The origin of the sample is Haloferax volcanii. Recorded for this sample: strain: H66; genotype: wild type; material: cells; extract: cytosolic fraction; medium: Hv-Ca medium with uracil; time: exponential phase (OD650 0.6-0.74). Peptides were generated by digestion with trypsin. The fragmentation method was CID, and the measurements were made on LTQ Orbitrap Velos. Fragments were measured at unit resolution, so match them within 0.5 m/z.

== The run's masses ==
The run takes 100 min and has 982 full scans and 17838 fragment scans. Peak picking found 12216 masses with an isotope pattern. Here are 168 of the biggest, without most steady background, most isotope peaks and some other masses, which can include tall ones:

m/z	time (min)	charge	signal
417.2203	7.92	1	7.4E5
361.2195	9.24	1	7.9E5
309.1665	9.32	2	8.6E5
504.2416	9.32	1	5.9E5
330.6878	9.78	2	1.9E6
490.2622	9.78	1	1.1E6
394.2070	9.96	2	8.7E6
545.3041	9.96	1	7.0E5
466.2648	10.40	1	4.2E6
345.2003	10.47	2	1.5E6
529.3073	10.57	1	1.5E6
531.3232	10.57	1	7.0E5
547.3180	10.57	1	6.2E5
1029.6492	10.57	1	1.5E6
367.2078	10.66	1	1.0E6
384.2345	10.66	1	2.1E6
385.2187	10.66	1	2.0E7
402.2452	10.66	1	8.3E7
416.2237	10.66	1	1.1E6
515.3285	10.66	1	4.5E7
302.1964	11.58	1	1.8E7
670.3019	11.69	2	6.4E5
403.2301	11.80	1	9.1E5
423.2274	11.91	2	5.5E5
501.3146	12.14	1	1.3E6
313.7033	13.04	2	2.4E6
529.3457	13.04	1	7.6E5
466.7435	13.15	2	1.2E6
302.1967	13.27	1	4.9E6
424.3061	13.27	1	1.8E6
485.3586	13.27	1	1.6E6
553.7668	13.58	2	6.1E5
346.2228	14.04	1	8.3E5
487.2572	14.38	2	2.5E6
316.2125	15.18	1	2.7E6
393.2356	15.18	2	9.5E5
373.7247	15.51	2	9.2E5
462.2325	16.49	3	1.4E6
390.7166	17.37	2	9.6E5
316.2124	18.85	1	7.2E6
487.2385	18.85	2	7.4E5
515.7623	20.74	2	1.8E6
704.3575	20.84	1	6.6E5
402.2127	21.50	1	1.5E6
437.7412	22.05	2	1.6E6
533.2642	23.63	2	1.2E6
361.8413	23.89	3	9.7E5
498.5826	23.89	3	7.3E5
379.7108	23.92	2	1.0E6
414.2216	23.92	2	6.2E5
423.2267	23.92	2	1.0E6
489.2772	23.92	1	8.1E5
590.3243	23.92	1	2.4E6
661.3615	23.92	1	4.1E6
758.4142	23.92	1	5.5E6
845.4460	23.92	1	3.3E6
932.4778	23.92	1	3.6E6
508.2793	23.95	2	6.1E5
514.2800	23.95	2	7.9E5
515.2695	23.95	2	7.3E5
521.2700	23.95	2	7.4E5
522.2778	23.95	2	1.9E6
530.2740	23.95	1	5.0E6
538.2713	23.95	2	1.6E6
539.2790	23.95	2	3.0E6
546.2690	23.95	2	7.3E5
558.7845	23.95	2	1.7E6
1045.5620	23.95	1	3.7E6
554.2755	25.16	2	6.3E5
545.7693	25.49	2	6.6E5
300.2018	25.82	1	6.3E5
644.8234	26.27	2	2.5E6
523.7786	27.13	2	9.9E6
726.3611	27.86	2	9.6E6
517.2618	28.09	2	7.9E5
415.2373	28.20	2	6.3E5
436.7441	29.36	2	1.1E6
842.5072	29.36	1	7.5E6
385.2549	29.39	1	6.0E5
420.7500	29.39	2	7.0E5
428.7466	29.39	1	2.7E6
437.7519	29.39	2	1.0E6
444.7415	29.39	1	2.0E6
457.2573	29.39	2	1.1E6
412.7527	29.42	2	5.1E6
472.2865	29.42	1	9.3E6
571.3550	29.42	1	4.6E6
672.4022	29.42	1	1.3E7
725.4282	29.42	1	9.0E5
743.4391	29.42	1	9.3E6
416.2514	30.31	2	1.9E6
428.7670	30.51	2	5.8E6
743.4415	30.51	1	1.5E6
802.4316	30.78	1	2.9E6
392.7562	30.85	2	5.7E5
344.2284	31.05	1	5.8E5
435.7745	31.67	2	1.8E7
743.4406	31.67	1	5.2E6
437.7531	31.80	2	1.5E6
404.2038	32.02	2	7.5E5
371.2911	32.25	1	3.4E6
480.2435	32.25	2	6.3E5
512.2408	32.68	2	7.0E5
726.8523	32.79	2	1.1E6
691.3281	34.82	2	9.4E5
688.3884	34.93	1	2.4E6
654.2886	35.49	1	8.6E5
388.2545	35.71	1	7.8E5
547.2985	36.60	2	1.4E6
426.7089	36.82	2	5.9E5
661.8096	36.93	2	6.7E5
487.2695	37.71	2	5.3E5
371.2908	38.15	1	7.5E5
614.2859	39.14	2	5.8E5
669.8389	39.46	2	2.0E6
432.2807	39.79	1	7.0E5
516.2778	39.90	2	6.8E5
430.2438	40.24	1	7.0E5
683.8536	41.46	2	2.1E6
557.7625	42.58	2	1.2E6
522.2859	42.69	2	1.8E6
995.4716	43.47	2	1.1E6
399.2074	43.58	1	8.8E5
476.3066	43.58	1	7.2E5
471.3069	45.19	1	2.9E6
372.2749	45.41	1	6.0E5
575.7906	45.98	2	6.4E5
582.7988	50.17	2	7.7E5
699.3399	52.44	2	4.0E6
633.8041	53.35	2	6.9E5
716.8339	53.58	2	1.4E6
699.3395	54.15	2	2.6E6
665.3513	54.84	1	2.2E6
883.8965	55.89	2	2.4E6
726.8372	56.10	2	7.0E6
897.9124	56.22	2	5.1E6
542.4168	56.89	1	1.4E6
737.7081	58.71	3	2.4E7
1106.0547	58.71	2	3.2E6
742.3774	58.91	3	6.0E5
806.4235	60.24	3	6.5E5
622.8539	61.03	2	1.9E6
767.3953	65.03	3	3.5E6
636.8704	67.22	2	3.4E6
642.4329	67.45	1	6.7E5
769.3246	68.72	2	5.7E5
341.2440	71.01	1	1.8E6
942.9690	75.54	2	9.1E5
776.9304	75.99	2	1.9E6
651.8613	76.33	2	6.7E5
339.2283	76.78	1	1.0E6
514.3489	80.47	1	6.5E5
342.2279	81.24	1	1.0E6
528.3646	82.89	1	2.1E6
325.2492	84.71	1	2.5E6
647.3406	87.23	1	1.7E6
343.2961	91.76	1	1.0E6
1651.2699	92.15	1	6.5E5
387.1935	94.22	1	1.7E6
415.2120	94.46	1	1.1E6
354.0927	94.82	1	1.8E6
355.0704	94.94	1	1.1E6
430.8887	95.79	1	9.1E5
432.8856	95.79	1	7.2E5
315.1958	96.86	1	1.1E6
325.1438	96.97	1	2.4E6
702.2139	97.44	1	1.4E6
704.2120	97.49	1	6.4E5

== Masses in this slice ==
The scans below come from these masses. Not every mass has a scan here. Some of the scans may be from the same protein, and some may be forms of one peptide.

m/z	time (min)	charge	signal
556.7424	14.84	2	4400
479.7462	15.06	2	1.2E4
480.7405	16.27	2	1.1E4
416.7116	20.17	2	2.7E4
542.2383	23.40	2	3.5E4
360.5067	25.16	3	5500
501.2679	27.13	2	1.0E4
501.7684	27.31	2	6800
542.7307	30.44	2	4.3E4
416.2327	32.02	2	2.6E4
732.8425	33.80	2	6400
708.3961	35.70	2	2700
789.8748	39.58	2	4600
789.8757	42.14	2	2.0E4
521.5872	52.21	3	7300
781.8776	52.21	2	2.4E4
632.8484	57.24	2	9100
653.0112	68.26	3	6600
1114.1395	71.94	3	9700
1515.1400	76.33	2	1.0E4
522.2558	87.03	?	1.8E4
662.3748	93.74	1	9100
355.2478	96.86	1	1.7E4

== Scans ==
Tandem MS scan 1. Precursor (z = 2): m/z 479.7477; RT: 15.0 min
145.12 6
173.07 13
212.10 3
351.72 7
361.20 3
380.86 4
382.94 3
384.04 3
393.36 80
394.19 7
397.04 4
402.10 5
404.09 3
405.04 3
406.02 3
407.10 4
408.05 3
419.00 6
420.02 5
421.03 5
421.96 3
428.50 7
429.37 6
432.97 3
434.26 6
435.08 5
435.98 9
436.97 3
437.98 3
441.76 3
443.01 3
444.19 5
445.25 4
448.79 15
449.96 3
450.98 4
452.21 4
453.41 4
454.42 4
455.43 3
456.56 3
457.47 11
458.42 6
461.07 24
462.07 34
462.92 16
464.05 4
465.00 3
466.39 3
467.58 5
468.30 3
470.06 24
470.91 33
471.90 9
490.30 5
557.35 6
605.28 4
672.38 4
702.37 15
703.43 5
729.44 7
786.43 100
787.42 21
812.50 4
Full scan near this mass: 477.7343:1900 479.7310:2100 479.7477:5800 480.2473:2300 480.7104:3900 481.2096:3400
Assigned peaks: 557.35 (y(5)+); 672.38 (y(6)+); 729.44 (y(7)+); 786.43 (y(8)+); 173.07 (b(2)+); 402.10 (b(5)+); 812.50 (b(9)+); 212.10 (b(3)-H2O+); 145.12 (a(2)+); 470.91 (precursor-H2O++); 787.42 (y(8)+ iso1)
Potential peptides: {"TAGGDEPLAK": 0.99}
Protein: DUF1028 domain-containing protein (FQA18_14860, A0A558G819)

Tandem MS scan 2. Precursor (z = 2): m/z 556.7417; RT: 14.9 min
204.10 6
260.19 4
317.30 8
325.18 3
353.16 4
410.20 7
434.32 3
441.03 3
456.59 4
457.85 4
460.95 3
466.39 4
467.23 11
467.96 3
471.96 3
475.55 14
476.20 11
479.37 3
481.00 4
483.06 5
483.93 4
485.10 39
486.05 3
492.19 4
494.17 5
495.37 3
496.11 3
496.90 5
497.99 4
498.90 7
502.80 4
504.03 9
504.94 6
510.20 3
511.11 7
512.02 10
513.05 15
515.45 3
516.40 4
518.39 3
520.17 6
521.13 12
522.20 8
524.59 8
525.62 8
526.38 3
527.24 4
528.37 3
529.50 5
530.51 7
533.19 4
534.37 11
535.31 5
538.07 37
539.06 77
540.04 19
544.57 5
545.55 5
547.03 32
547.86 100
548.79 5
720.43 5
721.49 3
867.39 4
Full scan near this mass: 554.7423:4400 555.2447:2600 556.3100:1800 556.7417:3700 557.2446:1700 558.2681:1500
Assigned peaks: 260.19 (y(2)+); 504.03 (y(4)+); 720.43 (y(6)+); 867.39 (y(7)+); 485.10 (y(8)++); 513.05 (y(9)++); 494.17 (b(5)+); 476.20 (b(5)-H2O+); 547.86 (precursor-H2O++)
Potential peptides: {"SGTM(+15.99)TDDELK": 0.99}
Protein: Cell division protein FtsZ 1 (ftsZ1, Q48327)

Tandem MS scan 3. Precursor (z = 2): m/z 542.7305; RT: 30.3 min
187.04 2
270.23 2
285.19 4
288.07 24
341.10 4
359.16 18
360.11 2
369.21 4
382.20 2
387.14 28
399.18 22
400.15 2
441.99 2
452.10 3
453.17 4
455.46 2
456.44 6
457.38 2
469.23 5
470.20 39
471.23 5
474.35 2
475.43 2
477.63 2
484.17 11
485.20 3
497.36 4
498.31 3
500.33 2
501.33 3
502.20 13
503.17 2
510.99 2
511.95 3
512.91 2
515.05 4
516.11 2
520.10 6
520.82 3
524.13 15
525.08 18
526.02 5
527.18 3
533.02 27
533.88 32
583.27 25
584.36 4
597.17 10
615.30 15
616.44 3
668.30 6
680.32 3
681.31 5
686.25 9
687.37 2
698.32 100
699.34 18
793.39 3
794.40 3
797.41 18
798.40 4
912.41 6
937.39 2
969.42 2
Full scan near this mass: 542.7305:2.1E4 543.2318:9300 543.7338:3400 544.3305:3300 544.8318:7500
Assigned peaks: 285.19 (y(2)+); 399.18 (y(3)+); 470.20 (y(4)+); 583.27 (y(5)+); 698.32 (y(6)+); 797.41 (y(7)+); 912.41 (y(8)+); 969.42 (y(9)+); 288.07 (b(3)+); 387.14 (b(4)+); 502.20 (b(5)+); 615.30 (b(6)+); 686.25 (b(7)+); 937.39 (b(9)+); 382.20 (y(3)-NH3+); 452.10 (y(4)-H2O+); 453.17 (y(4)-NH3+); 680.32 (y(6)-H2O+); 681.31 (y(6)-NH3+); 369.21 (b(4)-H2O+); 484.17 (b(5)-H2O+); 597.17 (b(6)-H2O+); 668.30 (b(7)-H2O+); 359.16 (a(4)+); 533.88 (precursor-H2O++); 400.15 (y(3)+ iso1); 471.23 (y(4)+ iso1); 503.17 (b(5)+ iso1); 584.36 (y(5)+ iso1); 616.44 (b(6)+ iso1); 687.37 (b(7)+ iso1); 699.34 (y(6)+ iso1); 798.40 (y(7)+ iso1)
Potential peptides: {"N(+0.98)GDVDLANHE": 0.99}
Protein: Precorrin-8X methylmutase (JK351_02980, A0A8T5CIH3)

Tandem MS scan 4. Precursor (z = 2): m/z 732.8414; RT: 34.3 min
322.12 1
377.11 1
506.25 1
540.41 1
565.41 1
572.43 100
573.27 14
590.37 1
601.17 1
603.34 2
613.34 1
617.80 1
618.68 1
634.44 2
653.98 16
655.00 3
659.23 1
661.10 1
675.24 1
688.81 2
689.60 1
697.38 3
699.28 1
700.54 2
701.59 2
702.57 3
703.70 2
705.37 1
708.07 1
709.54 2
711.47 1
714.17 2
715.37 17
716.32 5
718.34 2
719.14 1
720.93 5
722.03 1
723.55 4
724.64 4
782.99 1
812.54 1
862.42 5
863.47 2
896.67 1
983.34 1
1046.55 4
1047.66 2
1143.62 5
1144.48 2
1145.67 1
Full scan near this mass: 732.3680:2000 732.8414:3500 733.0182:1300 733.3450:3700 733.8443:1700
Assigned peaks: 862.42 (y(8)+); 1046.55 (y(10)+); 1143.62 (y(11)+); 572.43 (y(11)++); 653.98 (y(12)++); 603.34 (b(6)+); 700.54 (b(7)+); 863.47 (y(8)+ iso1); 1047.66 (y(10)+ iso1)
Potential peptides: {"SAYPPSPSLDM(+15.99)AGR": 0.90}
Protein: Conditioned medium-induced protein 2 (cmi2, Q8X276)

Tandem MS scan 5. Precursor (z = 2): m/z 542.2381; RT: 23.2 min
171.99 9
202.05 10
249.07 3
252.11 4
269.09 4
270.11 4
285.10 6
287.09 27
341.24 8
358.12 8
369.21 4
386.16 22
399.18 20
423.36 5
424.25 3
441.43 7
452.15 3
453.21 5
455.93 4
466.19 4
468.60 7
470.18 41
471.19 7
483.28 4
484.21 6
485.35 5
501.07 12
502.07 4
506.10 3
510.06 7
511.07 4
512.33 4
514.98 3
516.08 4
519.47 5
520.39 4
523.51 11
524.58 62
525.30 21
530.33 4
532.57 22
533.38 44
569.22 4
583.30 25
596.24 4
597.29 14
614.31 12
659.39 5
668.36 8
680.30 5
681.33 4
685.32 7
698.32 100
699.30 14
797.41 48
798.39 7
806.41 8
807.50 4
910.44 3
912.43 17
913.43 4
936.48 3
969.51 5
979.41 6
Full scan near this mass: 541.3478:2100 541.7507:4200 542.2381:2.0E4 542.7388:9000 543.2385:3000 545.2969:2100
Against scan 3, the neutral mass is about 0.98 Da lighter. The peaks in common include that scan's y(2)+, y(3)+, y(4)+, y(5)+, y(6)+, y(7)+, y(8)+ and y(9)+.
Assigned peaks: 285.10 (y(2)+); 399.18 (y(3)+); 470.18 (y(4)+); 583.30 (y(5)+); 698.32 (y(6)+); 797.41 (y(7)+); 912.43 (y(8)+); 969.51 (y(9)+); 171.99 (b(2)+); 287.09 (b(3)+); 386.16 (b(4)+); 501.07 (b(5)+); 614.31 (b(6)+); 685.32 (b(7)+); 936.48 (b(9)+); 452.15 (y(4)-H2O+); 453.21 (y(4)-NH3+); 680.30 (y(6)-H2O+); 269.09 (b(3)-H2O+); 369.21 (b(4)-NH3+); 483.28 (b(5)-H2O+); 484.21 (b(5)-NH3+); 596.24 (b(6)-H2O+); 597.29 (b(6)-NH3+); 668.36 (b(7)-NH3+); 358.12 (a(4)+); 533.38 (precursor-H2O++); 471.19 (y(4)+ iso1); 502.07 (b(5)+ iso1); 699.30 (y(6)+ iso1); 798.39 (y(7)+ iso1); 913.43 (y(8)+ iso1)
Potential peptides: {"NGDVDLANHE": 0.99}
Protein: Precorrin-8X methylmutase (JK351_02980, A0A8T5CIH3)

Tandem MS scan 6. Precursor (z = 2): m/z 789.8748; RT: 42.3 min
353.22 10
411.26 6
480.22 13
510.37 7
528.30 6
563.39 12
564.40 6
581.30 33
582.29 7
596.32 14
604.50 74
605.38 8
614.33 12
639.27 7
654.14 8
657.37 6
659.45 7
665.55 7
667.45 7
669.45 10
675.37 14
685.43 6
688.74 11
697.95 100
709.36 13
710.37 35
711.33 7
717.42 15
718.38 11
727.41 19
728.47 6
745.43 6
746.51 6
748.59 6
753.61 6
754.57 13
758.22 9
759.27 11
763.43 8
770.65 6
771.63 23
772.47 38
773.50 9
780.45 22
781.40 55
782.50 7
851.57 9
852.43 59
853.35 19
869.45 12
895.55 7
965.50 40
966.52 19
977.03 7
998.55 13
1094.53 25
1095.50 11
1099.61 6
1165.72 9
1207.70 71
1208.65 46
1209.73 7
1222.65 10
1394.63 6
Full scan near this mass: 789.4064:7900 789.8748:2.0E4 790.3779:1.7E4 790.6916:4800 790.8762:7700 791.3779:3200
Assigned peaks: 480.22 (y(4)+); 581.30 (y(5)+); 710.37 (y(6)+); 852.43 (y(8)+); 965.50 (y(9)+); 1094.53 (y(10)+); 1165.72 (y(11)+); 1222.65 (y(12)+); 669.45 (y(13)++); 1394.63 (y(14)+); 697.95 (y(14)++); 754.57 (y(15)++); 614.33 (b(7)+); 727.41 (b(8)+); 869.45 (b(10)+); 998.55 (b(11)+); 1099.61 (b(12)+); 563.39 (y(5)-H2O+); 763.43 (y(7)-H2O+); 745.43 (y(15)-H2O++); 596.32 (b(7)-H2O+); 709.36 (b(8)-H2O+); 780.45 (b(9)-H2O+); 564.40 (y(5)-H2O+ iso1); 582.29 (y(5)+ iso1); 711.33 (y(6)+ iso1); 728.47 (b(8)+ iso1); 853.35 (y(8)+ iso1); 966.52 (y(9)+ iso1); 1095.50 (y(10)+ iso1)
Potential peptides: {"AIGN(+0.98)GAELAAETGM(+15.99)TR": 0.98}
Protein: Precorrin-8X methylmutase (JK351_02980, A0A8T5CIH3)

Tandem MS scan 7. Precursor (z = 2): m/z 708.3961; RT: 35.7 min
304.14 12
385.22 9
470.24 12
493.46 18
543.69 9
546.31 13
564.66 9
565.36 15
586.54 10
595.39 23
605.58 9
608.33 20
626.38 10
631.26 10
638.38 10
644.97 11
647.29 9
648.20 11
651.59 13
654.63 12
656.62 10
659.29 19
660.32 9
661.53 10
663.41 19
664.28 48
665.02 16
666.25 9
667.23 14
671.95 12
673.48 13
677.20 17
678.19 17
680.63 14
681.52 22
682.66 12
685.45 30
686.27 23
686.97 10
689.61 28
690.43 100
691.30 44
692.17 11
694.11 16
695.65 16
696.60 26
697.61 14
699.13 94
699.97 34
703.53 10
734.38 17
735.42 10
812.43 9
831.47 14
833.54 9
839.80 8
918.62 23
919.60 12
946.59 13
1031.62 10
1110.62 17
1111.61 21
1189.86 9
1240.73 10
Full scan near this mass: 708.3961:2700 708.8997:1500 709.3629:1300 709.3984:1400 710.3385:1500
Assigned peaks: 703.53 (y(7)+); 831.47 (y(8)+); 918.62 (y(9)+); 1031.62 (y(10)+); 595.39 (y(12)++); 385.22 (b(4)+); 470.24 (a(5)+); 699.13 (precursor-H2O++); 919.60 (y(9)+ iso1)
Potential peptides: {"ILTGLSQPTSGSVR": 0.80}
Protein: ABC transporter ATP-binding protein (FQA18_02900, A0A558GEB5), if the peptide is right

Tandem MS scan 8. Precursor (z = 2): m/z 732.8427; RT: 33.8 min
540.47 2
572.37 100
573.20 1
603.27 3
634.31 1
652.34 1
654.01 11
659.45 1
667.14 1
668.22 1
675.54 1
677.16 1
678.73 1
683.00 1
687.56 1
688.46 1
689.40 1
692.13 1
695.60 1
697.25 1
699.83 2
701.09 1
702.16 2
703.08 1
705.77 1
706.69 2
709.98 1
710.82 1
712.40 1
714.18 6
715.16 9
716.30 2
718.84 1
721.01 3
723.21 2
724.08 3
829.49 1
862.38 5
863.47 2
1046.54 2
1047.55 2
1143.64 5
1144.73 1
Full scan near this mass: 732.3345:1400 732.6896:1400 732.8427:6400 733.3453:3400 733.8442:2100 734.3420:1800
The same precursor as scan 4. Shared peaks include that scan's b(6)+, y(8)+, y(10)+, y(11)+, y(11)++ and y(12)++.
Assigned peaks: 862.38 (y(8)+); 1046.54 (y(10)+); 1143.64 (y(11)+); 572.37 (y(11)++); 654.01 (y(12)++); 603.27 (b(6)+); 724.08 (precursor-H2O++); 863.47 (y(8)+ iso1); 1047.55 (y(10)+ iso1); 1144.73 (y(11)+ iso1)
Potential peptides: {"SAYPPSPSLDM(+15.99)AGR": 0.85}
Protein: Conditioned medium-induced protein 2 (cmi2, Q8X276)

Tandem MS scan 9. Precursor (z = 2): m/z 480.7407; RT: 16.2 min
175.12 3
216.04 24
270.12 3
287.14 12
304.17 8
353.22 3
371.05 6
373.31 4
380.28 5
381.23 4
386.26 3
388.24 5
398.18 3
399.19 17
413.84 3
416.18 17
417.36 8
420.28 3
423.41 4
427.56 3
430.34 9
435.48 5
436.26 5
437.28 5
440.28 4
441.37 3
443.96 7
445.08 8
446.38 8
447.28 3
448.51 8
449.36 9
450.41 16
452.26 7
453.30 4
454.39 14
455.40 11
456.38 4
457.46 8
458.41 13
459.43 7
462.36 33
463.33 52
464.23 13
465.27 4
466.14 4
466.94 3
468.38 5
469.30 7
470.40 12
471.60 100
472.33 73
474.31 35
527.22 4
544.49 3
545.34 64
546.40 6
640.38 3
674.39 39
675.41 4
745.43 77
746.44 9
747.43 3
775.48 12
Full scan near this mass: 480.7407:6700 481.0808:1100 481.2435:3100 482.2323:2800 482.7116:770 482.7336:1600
Assigned peaks: 175.12 (y(1)+); 304.17 (y(2)+); 474.31 (y(4)+); 545.34 (y(5)+); 674.39 (y(6)+); 745.43 (y(7)+); 430.34 (y(8)++); 216.04 (b(2)+); 287.14 (b(3)+); 416.18 (b(4)+); 270.12 (b(3)-NH3+); 398.18 (b(4)-H2O+); 399.19 (b(4)-NH3+); 469.30 (b(5)-H2O+); 640.38 (b(7)-NH3+); 388.24 (a(4)+); 471.60 (precursor-H2O++); 546.40 (y(5)+ iso1); 675.41 (y(6)+ iso1); 746.44 (y(7)+ iso1)
Potential peptides: {"TNAEAGLER": 0.99}
Protein: Cell division protein FtsZ 1 (ftsZ1, Q48327)

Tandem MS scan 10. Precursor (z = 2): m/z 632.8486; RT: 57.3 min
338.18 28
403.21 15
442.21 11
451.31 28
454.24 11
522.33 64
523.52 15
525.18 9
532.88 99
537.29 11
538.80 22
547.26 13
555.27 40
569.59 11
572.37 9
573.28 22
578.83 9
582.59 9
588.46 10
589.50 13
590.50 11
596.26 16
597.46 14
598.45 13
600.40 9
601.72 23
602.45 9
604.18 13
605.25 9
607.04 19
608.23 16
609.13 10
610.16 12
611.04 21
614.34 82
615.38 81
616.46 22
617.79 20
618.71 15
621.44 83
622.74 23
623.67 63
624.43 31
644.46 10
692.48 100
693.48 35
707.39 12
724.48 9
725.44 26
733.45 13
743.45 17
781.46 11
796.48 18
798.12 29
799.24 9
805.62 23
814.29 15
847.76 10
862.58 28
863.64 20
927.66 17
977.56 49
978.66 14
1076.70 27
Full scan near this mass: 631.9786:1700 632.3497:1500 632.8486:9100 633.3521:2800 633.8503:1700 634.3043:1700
Assigned peaks: 338.18 (y(2)+); 451.31 (y(3)+); 522.33 (y(4)+); 621.44 (y(5)+); 692.48 (y(6)+); 805.62 (y(7)+); 862.58 (y(8)+); 977.56 (y(9)+); 1076.70 (y(10)+); 582.59 (y(11)++); 403.21 (b(4)+); 573.28 (b(6)+); 644.46 (b(7)+); 743.45 (b(8)+); 927.66 (b(10)+); 442.21 (b(5)-H2O+); 555.27 (b(6)-H2O+); 725.44 (b(8)-H2O+); 796.48 (b(9)-H2O+); 623.67 (precursor-H2O++); 523.52 (y(4)+ iso1); 693.48 (y(6)+ iso1); 863.64 (y(8)+ iso1); 978.66 (y(9)+ iso1)
Potential peptides: {"TSVDGLAVALYR": 0.99}
Protein: PrsW family intramembrane metalloprotease (FQA18_13155, A0A6C0UNL1)

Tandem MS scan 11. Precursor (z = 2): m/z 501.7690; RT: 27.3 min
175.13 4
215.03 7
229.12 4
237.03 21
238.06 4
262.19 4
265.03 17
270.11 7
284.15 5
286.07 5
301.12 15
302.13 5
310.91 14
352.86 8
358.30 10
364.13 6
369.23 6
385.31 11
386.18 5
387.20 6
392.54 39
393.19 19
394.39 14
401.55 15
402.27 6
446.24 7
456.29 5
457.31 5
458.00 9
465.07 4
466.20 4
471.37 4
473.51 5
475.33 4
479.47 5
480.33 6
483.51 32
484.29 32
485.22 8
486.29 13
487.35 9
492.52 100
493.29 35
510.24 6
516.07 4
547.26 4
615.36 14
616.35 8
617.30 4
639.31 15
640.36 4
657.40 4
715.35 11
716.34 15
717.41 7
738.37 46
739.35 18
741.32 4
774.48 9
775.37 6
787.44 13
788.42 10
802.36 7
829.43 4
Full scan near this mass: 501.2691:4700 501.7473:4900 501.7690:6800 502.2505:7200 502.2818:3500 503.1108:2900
Assigned peaks: 175.13 (y(1)+); 385.31 (y(3)+); 486.29 (y(4)+); 615.36 (y(5)+); 716.34 (y(6)+); 787.44 (y(7)+); 215.03 (b(2)+); 286.07 (b(3)+); 387.20 (b(4)+); 617.30 (b(6)+); 369.23 (b(4)-H2O+); 492.52 (precursor-H2O++); 717.41 (y(6)+ iso1)
Potential peptides: {"VDATETPLR selected as M+1": 0.99}
Protein: DUF1028 domain-containing protein (FQA18_14860, A0A558G819)

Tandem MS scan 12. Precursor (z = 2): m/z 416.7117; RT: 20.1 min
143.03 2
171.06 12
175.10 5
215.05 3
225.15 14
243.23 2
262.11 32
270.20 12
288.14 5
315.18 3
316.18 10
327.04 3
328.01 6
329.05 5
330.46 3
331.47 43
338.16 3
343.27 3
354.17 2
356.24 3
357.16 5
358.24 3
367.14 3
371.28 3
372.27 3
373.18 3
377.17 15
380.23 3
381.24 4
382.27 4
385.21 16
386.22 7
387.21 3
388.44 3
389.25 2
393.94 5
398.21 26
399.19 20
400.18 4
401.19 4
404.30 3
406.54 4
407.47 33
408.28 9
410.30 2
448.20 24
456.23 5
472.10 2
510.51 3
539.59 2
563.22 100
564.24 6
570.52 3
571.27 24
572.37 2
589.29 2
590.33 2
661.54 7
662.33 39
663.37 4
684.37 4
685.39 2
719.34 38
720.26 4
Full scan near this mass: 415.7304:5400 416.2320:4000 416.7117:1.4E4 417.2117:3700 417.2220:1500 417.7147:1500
Assigned peaks: 175.10 (y(1)+); 262.11 (y(2)+); 377.17 (y(3)+); 448.20 (y(4)+); 563.22 (y(5)+); 662.33 (y(6)+); 331.47 (y(6)++); 719.34 (y(7)+); 171.06 (b(2)+); 270.20 (b(3)+); 385.21 (b(4)+); 456.23 (b(5)+); 571.27 (b(6)+); 367.14 (b(4)-H2O+); 143.03 (a(2)+); 407.47 (precursor-H2O++); 564.24 (y(5)+ iso1); 572.37 (b(6)+ iso1); 663.37 (y(6)+ iso1); 720.26 (y(7)+ iso1)
Potential peptides: {"LGVDADSR": 0.99}
Protein: Conditioned medium-induced protein 2 (cmi2, Q8X276)

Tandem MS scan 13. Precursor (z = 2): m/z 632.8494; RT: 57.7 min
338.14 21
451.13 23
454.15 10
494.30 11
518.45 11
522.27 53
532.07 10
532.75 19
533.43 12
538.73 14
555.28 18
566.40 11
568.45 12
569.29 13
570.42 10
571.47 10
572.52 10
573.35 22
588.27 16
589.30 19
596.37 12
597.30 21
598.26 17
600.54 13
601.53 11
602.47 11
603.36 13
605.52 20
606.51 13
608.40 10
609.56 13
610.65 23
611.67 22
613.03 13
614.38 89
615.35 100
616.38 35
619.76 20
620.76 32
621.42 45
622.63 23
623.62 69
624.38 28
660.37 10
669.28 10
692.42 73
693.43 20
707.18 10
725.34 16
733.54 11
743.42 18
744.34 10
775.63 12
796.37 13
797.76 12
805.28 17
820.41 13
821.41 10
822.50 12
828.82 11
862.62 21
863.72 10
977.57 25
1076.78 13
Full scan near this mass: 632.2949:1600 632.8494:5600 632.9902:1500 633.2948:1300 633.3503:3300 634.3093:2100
Same precursor as scan 10 and at about the same time. Recurring here: that scan's b(8)+, y(2)+, y(4)+, y(5)+, y(6)+, y(8)+, y(9)+ and y(10)+.
Assigned peaks: 338.14 (y(2)+); 522.27 (y(4)+); 621.42 (y(5)+); 692.42 (y(6)+); 862.62 (y(8)+); 977.57 (y(9)+); 1076.78 (y(10)+); 573.35 (b(6)+); 743.42 (b(8)+); 603.36 (y(5)-H2O+); 555.28 (b(6)-H2O+); 623.62 (precursor-H2O++); 693.43 (y(6)+ iso1); 744.34 (b(8)+ iso1); 863.72 (y(8)+ iso1)
Potential peptides: {"TSVDGLAVALYR": 0.99}
Protein: PrsW family intramembrane metalloprotease (FQA18_13155, A0A6C0UNL1)

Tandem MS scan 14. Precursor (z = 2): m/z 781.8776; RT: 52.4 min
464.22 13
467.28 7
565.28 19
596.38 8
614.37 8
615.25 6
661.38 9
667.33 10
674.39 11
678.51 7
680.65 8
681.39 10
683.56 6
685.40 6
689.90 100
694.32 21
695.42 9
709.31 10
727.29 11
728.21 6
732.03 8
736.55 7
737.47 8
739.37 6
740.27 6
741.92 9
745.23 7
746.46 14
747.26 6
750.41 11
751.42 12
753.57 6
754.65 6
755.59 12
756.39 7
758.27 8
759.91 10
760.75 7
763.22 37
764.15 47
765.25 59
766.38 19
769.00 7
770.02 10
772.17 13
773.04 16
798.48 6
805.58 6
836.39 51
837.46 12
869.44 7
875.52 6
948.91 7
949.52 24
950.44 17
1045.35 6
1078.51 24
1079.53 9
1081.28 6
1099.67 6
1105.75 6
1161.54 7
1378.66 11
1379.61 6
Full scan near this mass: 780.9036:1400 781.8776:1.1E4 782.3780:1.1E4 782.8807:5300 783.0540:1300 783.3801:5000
Against scan 6, the neutral mass is about 15.99 Da lighter. The peaks in common include that scan's b(7)+, b(8)+, b(10)+ and b(12)+. Shifted by that mass: that scan's y(4)+ to 464.22, y(5)+ to 565.28, y(6)+ to 694.32, y(8)+ to 836.39, y(9)+ to 949.52.
Assigned peaks: 464.22 (y(4)+); 565.28 (y(5)+); 694.32 (y(6)+); 765.25 (y(7)+); 836.39 (y(8)+); 949.52 (y(9)+); 1078.51 (y(10)+); 661.38 (y(13)++); 1378.66 (y(14)+); 689.90 (y(14)++); 746.46 (y(15)++); 614.37 (b(7)+); 727.29 (b(8)+); 798.48 (b(9)+); 869.44 (b(10)+); 1099.67 (b(12)+); 467.28 (b(6)-H2O+); 596.38 (b(7)-H2O+); 709.31 (b(8)-H2O+); 773.04 (precursor-H2O++); 695.42 (y(6)+ iso1); 728.21 (b(8)+ iso1); 766.38 (y(7)+ iso1); 837.46 (y(8)+ iso1); 950.44 (y(9)+ iso1); 1079.53 (y(10)+ iso1); 1379.61 (y(14)+ iso1)
Potential peptides: {"AIGN(+0.98)GAELAAETGMTR": 0.95}
Protein: Precorrin-8X methylmutase (JK351_02980, A0A8T5CIH3)

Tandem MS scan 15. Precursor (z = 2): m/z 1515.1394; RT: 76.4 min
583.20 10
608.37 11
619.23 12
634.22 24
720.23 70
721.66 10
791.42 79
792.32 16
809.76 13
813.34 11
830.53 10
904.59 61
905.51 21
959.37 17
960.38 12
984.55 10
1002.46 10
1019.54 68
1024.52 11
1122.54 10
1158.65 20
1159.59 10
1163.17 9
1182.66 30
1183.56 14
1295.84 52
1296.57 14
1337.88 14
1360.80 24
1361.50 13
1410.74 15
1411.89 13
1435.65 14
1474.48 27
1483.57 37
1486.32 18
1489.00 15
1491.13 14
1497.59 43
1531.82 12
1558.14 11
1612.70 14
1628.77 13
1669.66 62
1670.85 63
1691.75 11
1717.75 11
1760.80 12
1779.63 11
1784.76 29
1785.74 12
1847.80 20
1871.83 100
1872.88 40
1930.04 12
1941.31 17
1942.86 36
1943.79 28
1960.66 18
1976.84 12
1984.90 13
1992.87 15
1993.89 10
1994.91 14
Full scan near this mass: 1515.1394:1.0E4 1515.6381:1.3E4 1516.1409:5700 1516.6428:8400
Assigned peaks: 619.23 (y(4)+); 720.23 (y(5)+); 791.42 (y(6)+); 904.59 (y(7)+); 1019.54 (y(8)+); 1182.66 (y(9)+); 1295.84 (y(10)+); 1410.74 (y(11)+); 1612.70 (y(13)+); 1669.66 (y(14)+); 1784.76 (y(15)+); 1871.83 (y(16)+); 1942.86 (y(17)+); 634.22 (b(5)+); 830.53 (b(7)+); 959.37 (b(8)+); 1158.65 (b(10)+); 1360.80 (b(12)+); 1847.80 (b(17)+); 1002.46 (y(8)-NH3+); 813.34 (b(7)-NH3+); 1717.75 (b(16)-NH3+); 1992.87 (b(18)-H2O+); 792.32 (y(6)+ iso1); 905.51 (y(7)+ iso1); 960.38 (b(8)+ iso1); 1159.59 (b(10)+ iso1); 1183.56 (y(9)+ iso1); 1411.89 (y(11)+ iso1); 1670.85 (y(14)+ iso1); 1785.74 (y(15)+ iso1); 1872.88 (y(16)+ iso1); 1943.79 (y(17)+ iso1); 1993.89 (b(18)-H2O+ iso1)
Potential peptides: {"M(+15.99)DQQDPVEQASDGSDDLYDIATWEER": 0.99}
Protein: PrsW family intramembrane metalloprotease (FQA18_13155, A0A6C0UNL1)

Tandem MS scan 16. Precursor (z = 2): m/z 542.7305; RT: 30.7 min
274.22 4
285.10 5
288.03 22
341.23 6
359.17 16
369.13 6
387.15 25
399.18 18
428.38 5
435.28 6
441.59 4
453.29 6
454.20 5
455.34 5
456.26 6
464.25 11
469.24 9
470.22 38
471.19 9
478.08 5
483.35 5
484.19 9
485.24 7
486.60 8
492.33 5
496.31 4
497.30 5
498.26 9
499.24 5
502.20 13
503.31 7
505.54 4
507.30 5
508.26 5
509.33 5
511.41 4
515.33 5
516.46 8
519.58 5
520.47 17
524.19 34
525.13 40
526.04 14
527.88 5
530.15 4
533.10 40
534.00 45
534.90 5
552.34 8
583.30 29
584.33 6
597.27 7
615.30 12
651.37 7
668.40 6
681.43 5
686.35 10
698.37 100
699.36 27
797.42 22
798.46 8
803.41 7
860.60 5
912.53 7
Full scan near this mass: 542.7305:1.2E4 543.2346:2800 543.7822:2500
Same precursor as scan 3 and at about the same time. Recurring here: that scan's b(6)+, b(7)+, y(2)+, y(3)+, y(4)+, y(5)+, y(6)+ and y(7)+.
Assigned peaks: 285.10 (y(2)+); 399.18 (y(3)+); 470.22 (y(4)+); 583.30 (y(5)+); 698.37 (y(6)+); 797.42 (y(7)+); 288.03 (b(3)+); 387.15 (b(4)+); 502.20 (b(5)+); 615.30 (b(6)+); 686.35 (b(7)+); 469.24 (b(9)++); 453.29 (y(4)-NH3+); 369.13 (b(4)-H2O+); 484.19 (b(5)-H2O+); 597.27 (b(6)-H2O+); 668.40 (b(7)-H2O+); 359.17 (a(4)+); 534.00 (precursor-H2O++); 471.19 (y(4)+ iso1); 584.33 (y(5)+ iso1); 699.36 (y(6)+ iso1); 798.46 (y(7)+ iso1)
Potential peptides: {"N(+0.98)GDVDLANHE": 0.99}
Protein: Precorrin-8X methylmutase (JK351_02980, A0A8T5CIH3)

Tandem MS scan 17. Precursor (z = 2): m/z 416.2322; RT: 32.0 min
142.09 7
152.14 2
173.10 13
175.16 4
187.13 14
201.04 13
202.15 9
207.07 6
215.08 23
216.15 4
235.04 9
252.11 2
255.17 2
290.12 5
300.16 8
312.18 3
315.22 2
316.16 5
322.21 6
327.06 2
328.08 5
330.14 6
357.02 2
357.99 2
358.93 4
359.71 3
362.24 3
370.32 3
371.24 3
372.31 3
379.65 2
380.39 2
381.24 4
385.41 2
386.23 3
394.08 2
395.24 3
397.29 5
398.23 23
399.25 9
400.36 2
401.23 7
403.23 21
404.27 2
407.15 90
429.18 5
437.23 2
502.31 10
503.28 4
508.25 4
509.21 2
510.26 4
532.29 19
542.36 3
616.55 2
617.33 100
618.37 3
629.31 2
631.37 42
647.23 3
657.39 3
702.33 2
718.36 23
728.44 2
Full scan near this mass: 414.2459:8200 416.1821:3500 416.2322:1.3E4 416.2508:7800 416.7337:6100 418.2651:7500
Assigned peaks: 175.16 (y(1)+); 290.12 (y(2)+); 403.23 (y(3)+); 502.31 (y(4)+); 617.33 (y(5)+); 718.36 (y(6)+); 215.08 (b(2)+); 330.14 (b(3)+); 429.18 (b(4)+); 542.36 (b(5)+); 657.39 (b(6)+); 386.23 (y(3)-NH3+); 312.18 (b(3)-H2O+); 187.13 (a(2)+); 401.23 (a(4)+); 629.31 (a(6)+); 407.15 (precursor-H2O++); 404.27 (y(3)+ iso1); 503.28 (y(4)+ iso1); 618.37 (y(5)+ iso1)
Potential peptides: {"ITDVLDR": 0.99}
Protein: Conditioned medium-induced protein 2 (cmi2, Q8X276)

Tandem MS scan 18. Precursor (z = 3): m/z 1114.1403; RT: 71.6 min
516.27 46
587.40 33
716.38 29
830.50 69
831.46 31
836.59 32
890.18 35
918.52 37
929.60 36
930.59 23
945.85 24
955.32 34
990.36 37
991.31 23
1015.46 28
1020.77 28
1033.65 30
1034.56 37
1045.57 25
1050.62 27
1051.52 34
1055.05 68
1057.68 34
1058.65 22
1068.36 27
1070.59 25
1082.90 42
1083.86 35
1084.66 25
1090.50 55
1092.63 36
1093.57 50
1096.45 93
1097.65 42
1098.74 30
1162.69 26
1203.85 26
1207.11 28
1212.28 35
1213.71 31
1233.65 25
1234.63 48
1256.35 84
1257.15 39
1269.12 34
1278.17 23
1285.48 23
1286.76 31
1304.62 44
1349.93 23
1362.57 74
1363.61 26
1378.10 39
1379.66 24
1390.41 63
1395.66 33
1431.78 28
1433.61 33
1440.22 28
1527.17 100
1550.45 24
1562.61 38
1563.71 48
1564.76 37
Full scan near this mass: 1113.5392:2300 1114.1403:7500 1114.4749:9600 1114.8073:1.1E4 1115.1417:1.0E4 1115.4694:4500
Assigned peaks: 516.27 (y(4)+); 587.40 (y(5)+); 830.50 (y(8)+); 929.60 (y(9)+); 1057.68 (y(10)+); 890.18 (y(17)++); 1212.28 (y(23)++); 1390.41 (y(27)++); 918.52 (b(9)+); 1033.65 (b(10)+); 1162.69 (b(11)+); 1233.65 (b(12)+); 1362.57 (b(13)+); 1433.61 (b(14)+); 1562.61 (b(15)+); 1256.35 (b(24)++); 1045.57 (y(20)-H2O++); 716.38 (b(7)-H2O+); 1015.46 (b(10)-H2O+); 831.46 (y(8)+ iso1); 930.59 (y(9)+ iso1); 1058.65 (y(10)+ iso1); 1363.61 (b(13)+ iso1)
Potential peptides: {"M(+15.99)DSIVGDAIDEAEAEDM(+15.99)GDESAQVDGAANINR": 0.90}
Protein: Cell division protein FtsZ 1 (ftsZ1, Q48327)

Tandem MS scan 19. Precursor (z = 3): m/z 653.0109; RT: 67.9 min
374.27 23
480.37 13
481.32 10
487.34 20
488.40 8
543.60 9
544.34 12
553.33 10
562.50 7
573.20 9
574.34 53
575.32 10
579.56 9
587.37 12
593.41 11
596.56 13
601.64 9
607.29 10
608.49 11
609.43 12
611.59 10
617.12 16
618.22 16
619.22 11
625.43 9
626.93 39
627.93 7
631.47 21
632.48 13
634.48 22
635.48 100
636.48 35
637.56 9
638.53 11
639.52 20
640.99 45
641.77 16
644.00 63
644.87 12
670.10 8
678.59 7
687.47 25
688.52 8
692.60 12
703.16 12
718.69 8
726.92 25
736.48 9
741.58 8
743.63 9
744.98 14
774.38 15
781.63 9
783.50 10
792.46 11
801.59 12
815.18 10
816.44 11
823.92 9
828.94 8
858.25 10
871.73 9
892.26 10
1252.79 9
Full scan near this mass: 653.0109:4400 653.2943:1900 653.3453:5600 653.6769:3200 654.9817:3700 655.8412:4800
Assigned peaks: 374.27 (y(3)+); 487.34 (y(4)+); 574.34 (y(5)+); 687.47 (y(6)+); 816.44 (y(7)+); 644.00 (y(11)++); 858.25 (y(15)++); 692.60 (b(12)++); 792.46 (b(14)++); 892.26 (b(16)++); 562.50 (b(10)-H2O++); 626.93 (b(11)-H2O++); 635.48 (y(11)-H2O++ or b(11)++); 488.40 (y(4)+ iso1); 575.32 (y(5)+ iso1); 688.52 (y(6)+ iso1)
Potential peptides: {"ELGKLEELDNELSLAQR": 0.99}
Protein: Conditioned medium-induced protein 2 (cmi2, Q8X276)

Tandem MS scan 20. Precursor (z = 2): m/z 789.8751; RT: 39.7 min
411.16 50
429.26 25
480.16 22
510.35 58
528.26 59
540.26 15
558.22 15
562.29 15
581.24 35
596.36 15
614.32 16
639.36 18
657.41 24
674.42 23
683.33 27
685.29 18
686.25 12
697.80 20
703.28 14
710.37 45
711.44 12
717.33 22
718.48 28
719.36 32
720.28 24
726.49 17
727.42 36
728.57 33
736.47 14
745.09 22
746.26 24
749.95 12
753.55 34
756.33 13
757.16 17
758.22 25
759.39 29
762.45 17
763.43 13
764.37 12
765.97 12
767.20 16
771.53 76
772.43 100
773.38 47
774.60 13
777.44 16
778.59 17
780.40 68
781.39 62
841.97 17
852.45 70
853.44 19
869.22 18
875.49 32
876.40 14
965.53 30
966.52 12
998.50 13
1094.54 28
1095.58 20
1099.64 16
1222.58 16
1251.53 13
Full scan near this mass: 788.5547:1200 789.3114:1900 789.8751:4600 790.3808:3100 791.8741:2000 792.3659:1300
Same precursor as scan 6, but 3 min earlier. The peaks in common include that scan's b(12)+, y(4)+, y(5)+, y(6)+, y(8)+, y(9)+, y(10)+ and y(12)+.
Assigned peaks: 480.16 (y(4)+); 581.24 (y(5)+); 710.37 (y(6)+); 852.45 (y(8)+); 965.53 (y(9)+); 1094.54 (y(10)+); 1222.58 (y(12)+); 614.32 (b(7)+); 727.42 (b(8)+); 998.50 (b(11)+); 1099.64 (b(12)+); 596.36 (b(7)-H2O+); 711.44 (y(6)+ iso1); 853.44 (y(8)+ iso1); 966.52 (y(9)+ iso1); 1095.58 (y(10)+ iso1)
Potential peptides: {"AIGN(+0.98)GAELAAETGM(+15.99)TR": 0.95}
Protein: Precorrin-8X methylmutase (JK351_02980, A0A8T5CIH3)

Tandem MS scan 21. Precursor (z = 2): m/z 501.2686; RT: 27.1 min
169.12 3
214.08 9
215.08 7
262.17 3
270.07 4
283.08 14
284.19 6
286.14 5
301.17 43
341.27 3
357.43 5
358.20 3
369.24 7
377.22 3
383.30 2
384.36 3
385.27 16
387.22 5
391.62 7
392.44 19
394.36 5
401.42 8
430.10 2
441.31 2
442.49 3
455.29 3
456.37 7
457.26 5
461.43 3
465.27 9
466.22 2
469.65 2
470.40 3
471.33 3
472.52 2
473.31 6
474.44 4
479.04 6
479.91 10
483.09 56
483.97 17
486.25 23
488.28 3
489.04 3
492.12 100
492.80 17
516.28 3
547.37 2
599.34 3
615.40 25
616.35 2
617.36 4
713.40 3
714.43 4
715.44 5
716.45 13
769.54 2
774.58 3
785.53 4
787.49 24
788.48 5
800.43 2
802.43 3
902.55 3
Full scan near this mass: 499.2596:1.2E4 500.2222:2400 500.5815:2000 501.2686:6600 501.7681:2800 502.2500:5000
Assigned peaks: 385.27 (y(3)+); 486.25 (y(4)+); 615.40 (y(5)+); 716.45 (y(6)+); 787.49 (y(7)+); 902.55 (y(8)+); 286.14 (b(3)+); 387.22 (b(4)+); 516.28 (b(5)+); 617.36 (b(6)+); 714.43 (b(7)+); 769.54 (y(7)-H2O+); 369.24 (b(4)-H2O+); 599.34 (b(6)-H2O+); 488.28 (a(5)+); 492.12 (precursor-H2O++); 616.35 (y(5)+ iso1); 788.48 (y(7)+ iso1)
Potential peptides: {"VDATETPLR": 0.99}
Protein: DUF1028 domain-containing protein (FQA18_14860, A0A558G819)

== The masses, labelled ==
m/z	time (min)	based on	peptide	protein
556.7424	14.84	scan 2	SGTM(+15.99)TDDELK	ftsZ1
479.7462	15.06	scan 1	TAGGDEPLAK	DUF1028 domain-containing protein (A0A558G819)
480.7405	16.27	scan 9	TNAEAGLER	ftsZ1
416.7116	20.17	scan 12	LGVDADSR	cmi2
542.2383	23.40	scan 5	NGDVDLANHE	Precorrin-8X methylmutase (A0A8T5CIH3)
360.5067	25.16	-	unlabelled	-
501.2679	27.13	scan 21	VDATETPLR	DUF1028 domain-containing protein (A0A558G819)
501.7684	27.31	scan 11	VDATETPLR selected as M+1	DUF1028 domain-containing protein (A0A558G819)
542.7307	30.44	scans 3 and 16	N(+0.98)GDVDLANHE	Precorrin-8X methylmutase (A0A8T5CIH3)
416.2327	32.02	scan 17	ITDVLDR	cmi2
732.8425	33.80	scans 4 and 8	SAYPPSPSLDM(+15.99)AGR	cmi2
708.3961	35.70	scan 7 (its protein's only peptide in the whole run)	ILTGLSQPTSGSVR (uncertain)	ABC transporter ATP-binding protein (A0A558GEB5), if the peptide is right (rests on one peptide)
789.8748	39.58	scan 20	AIGN(+0.98)GAELAAETGM(+15.99)TR	Precorrin-8X methylmutase (A0A8T5CIH3)
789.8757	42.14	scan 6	AIGN(+0.98)GAELAAETGM(+15.99)TR	Precorrin-8X methylmutase (A0A8T5CIH3)
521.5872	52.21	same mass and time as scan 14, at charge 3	AIGN(+0.98)GAELAAETGMTR	Precorrin-8X methylmutase (A0A8T5CIH3)
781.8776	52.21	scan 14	AIGN(+0.98)GAELAAETGMTR	Precorrin-8X methylmutase (A0A8T5CIH3)
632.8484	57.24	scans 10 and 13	TSVDGLAVALYR	PrsW family intramembrane metalloprotease (A0A6C0UNL1)
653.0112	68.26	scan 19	ELGKLEELDNELSLAQR	cmi2
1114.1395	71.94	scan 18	M(+15.99)DSIVGDAIDEAEAEDM(+15.99)GDESAQVDGAANINR	ftsZ1
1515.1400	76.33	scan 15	M(+15.99)DQQDPVEQASDGSDDLYDIATWEER	PrsW family intramembrane metalloprotease (A0A6C0UNL1)
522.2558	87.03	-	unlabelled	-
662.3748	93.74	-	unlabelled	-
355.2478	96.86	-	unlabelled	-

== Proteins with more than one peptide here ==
- Scans 1, 11 and 21: 2 peptides of DUF1028 domain-containing protein (FQA18_14860, A0A558G819). These scans cover residues 140-149 and 195-203 of its 226 residues.
- Scans 2, 9 and 18: 3 peptides of Cell division protein FtsZ 1 (ftsZ1, Q48327). These scans cover residues 1-42 and 183-191 of its 379 residues.
- Scans 3, 5, 6, 14, 16 and 20: 2 peptides of Precorrin-8X methylmutase (JK351_02980, A0A8T5CIH3). These scans cover residues 101-116 and 217-226 of its 226 residues.
- Scans 4, 8, 12, 17 and 19: 4 peptides of Conditioned medium-induced protein 2 (cmi2, Q8X276). These scans cover residues 89-102, 124-140, 146-152 and 157-164 of its 217 residues.
- Scans 10, 13 and 15: 2 peptides of PrsW family intramembrane metalloprotease (FQA18_13155, A0A6C0UNL1). These scans cover residues 1-38 of its 345 residues.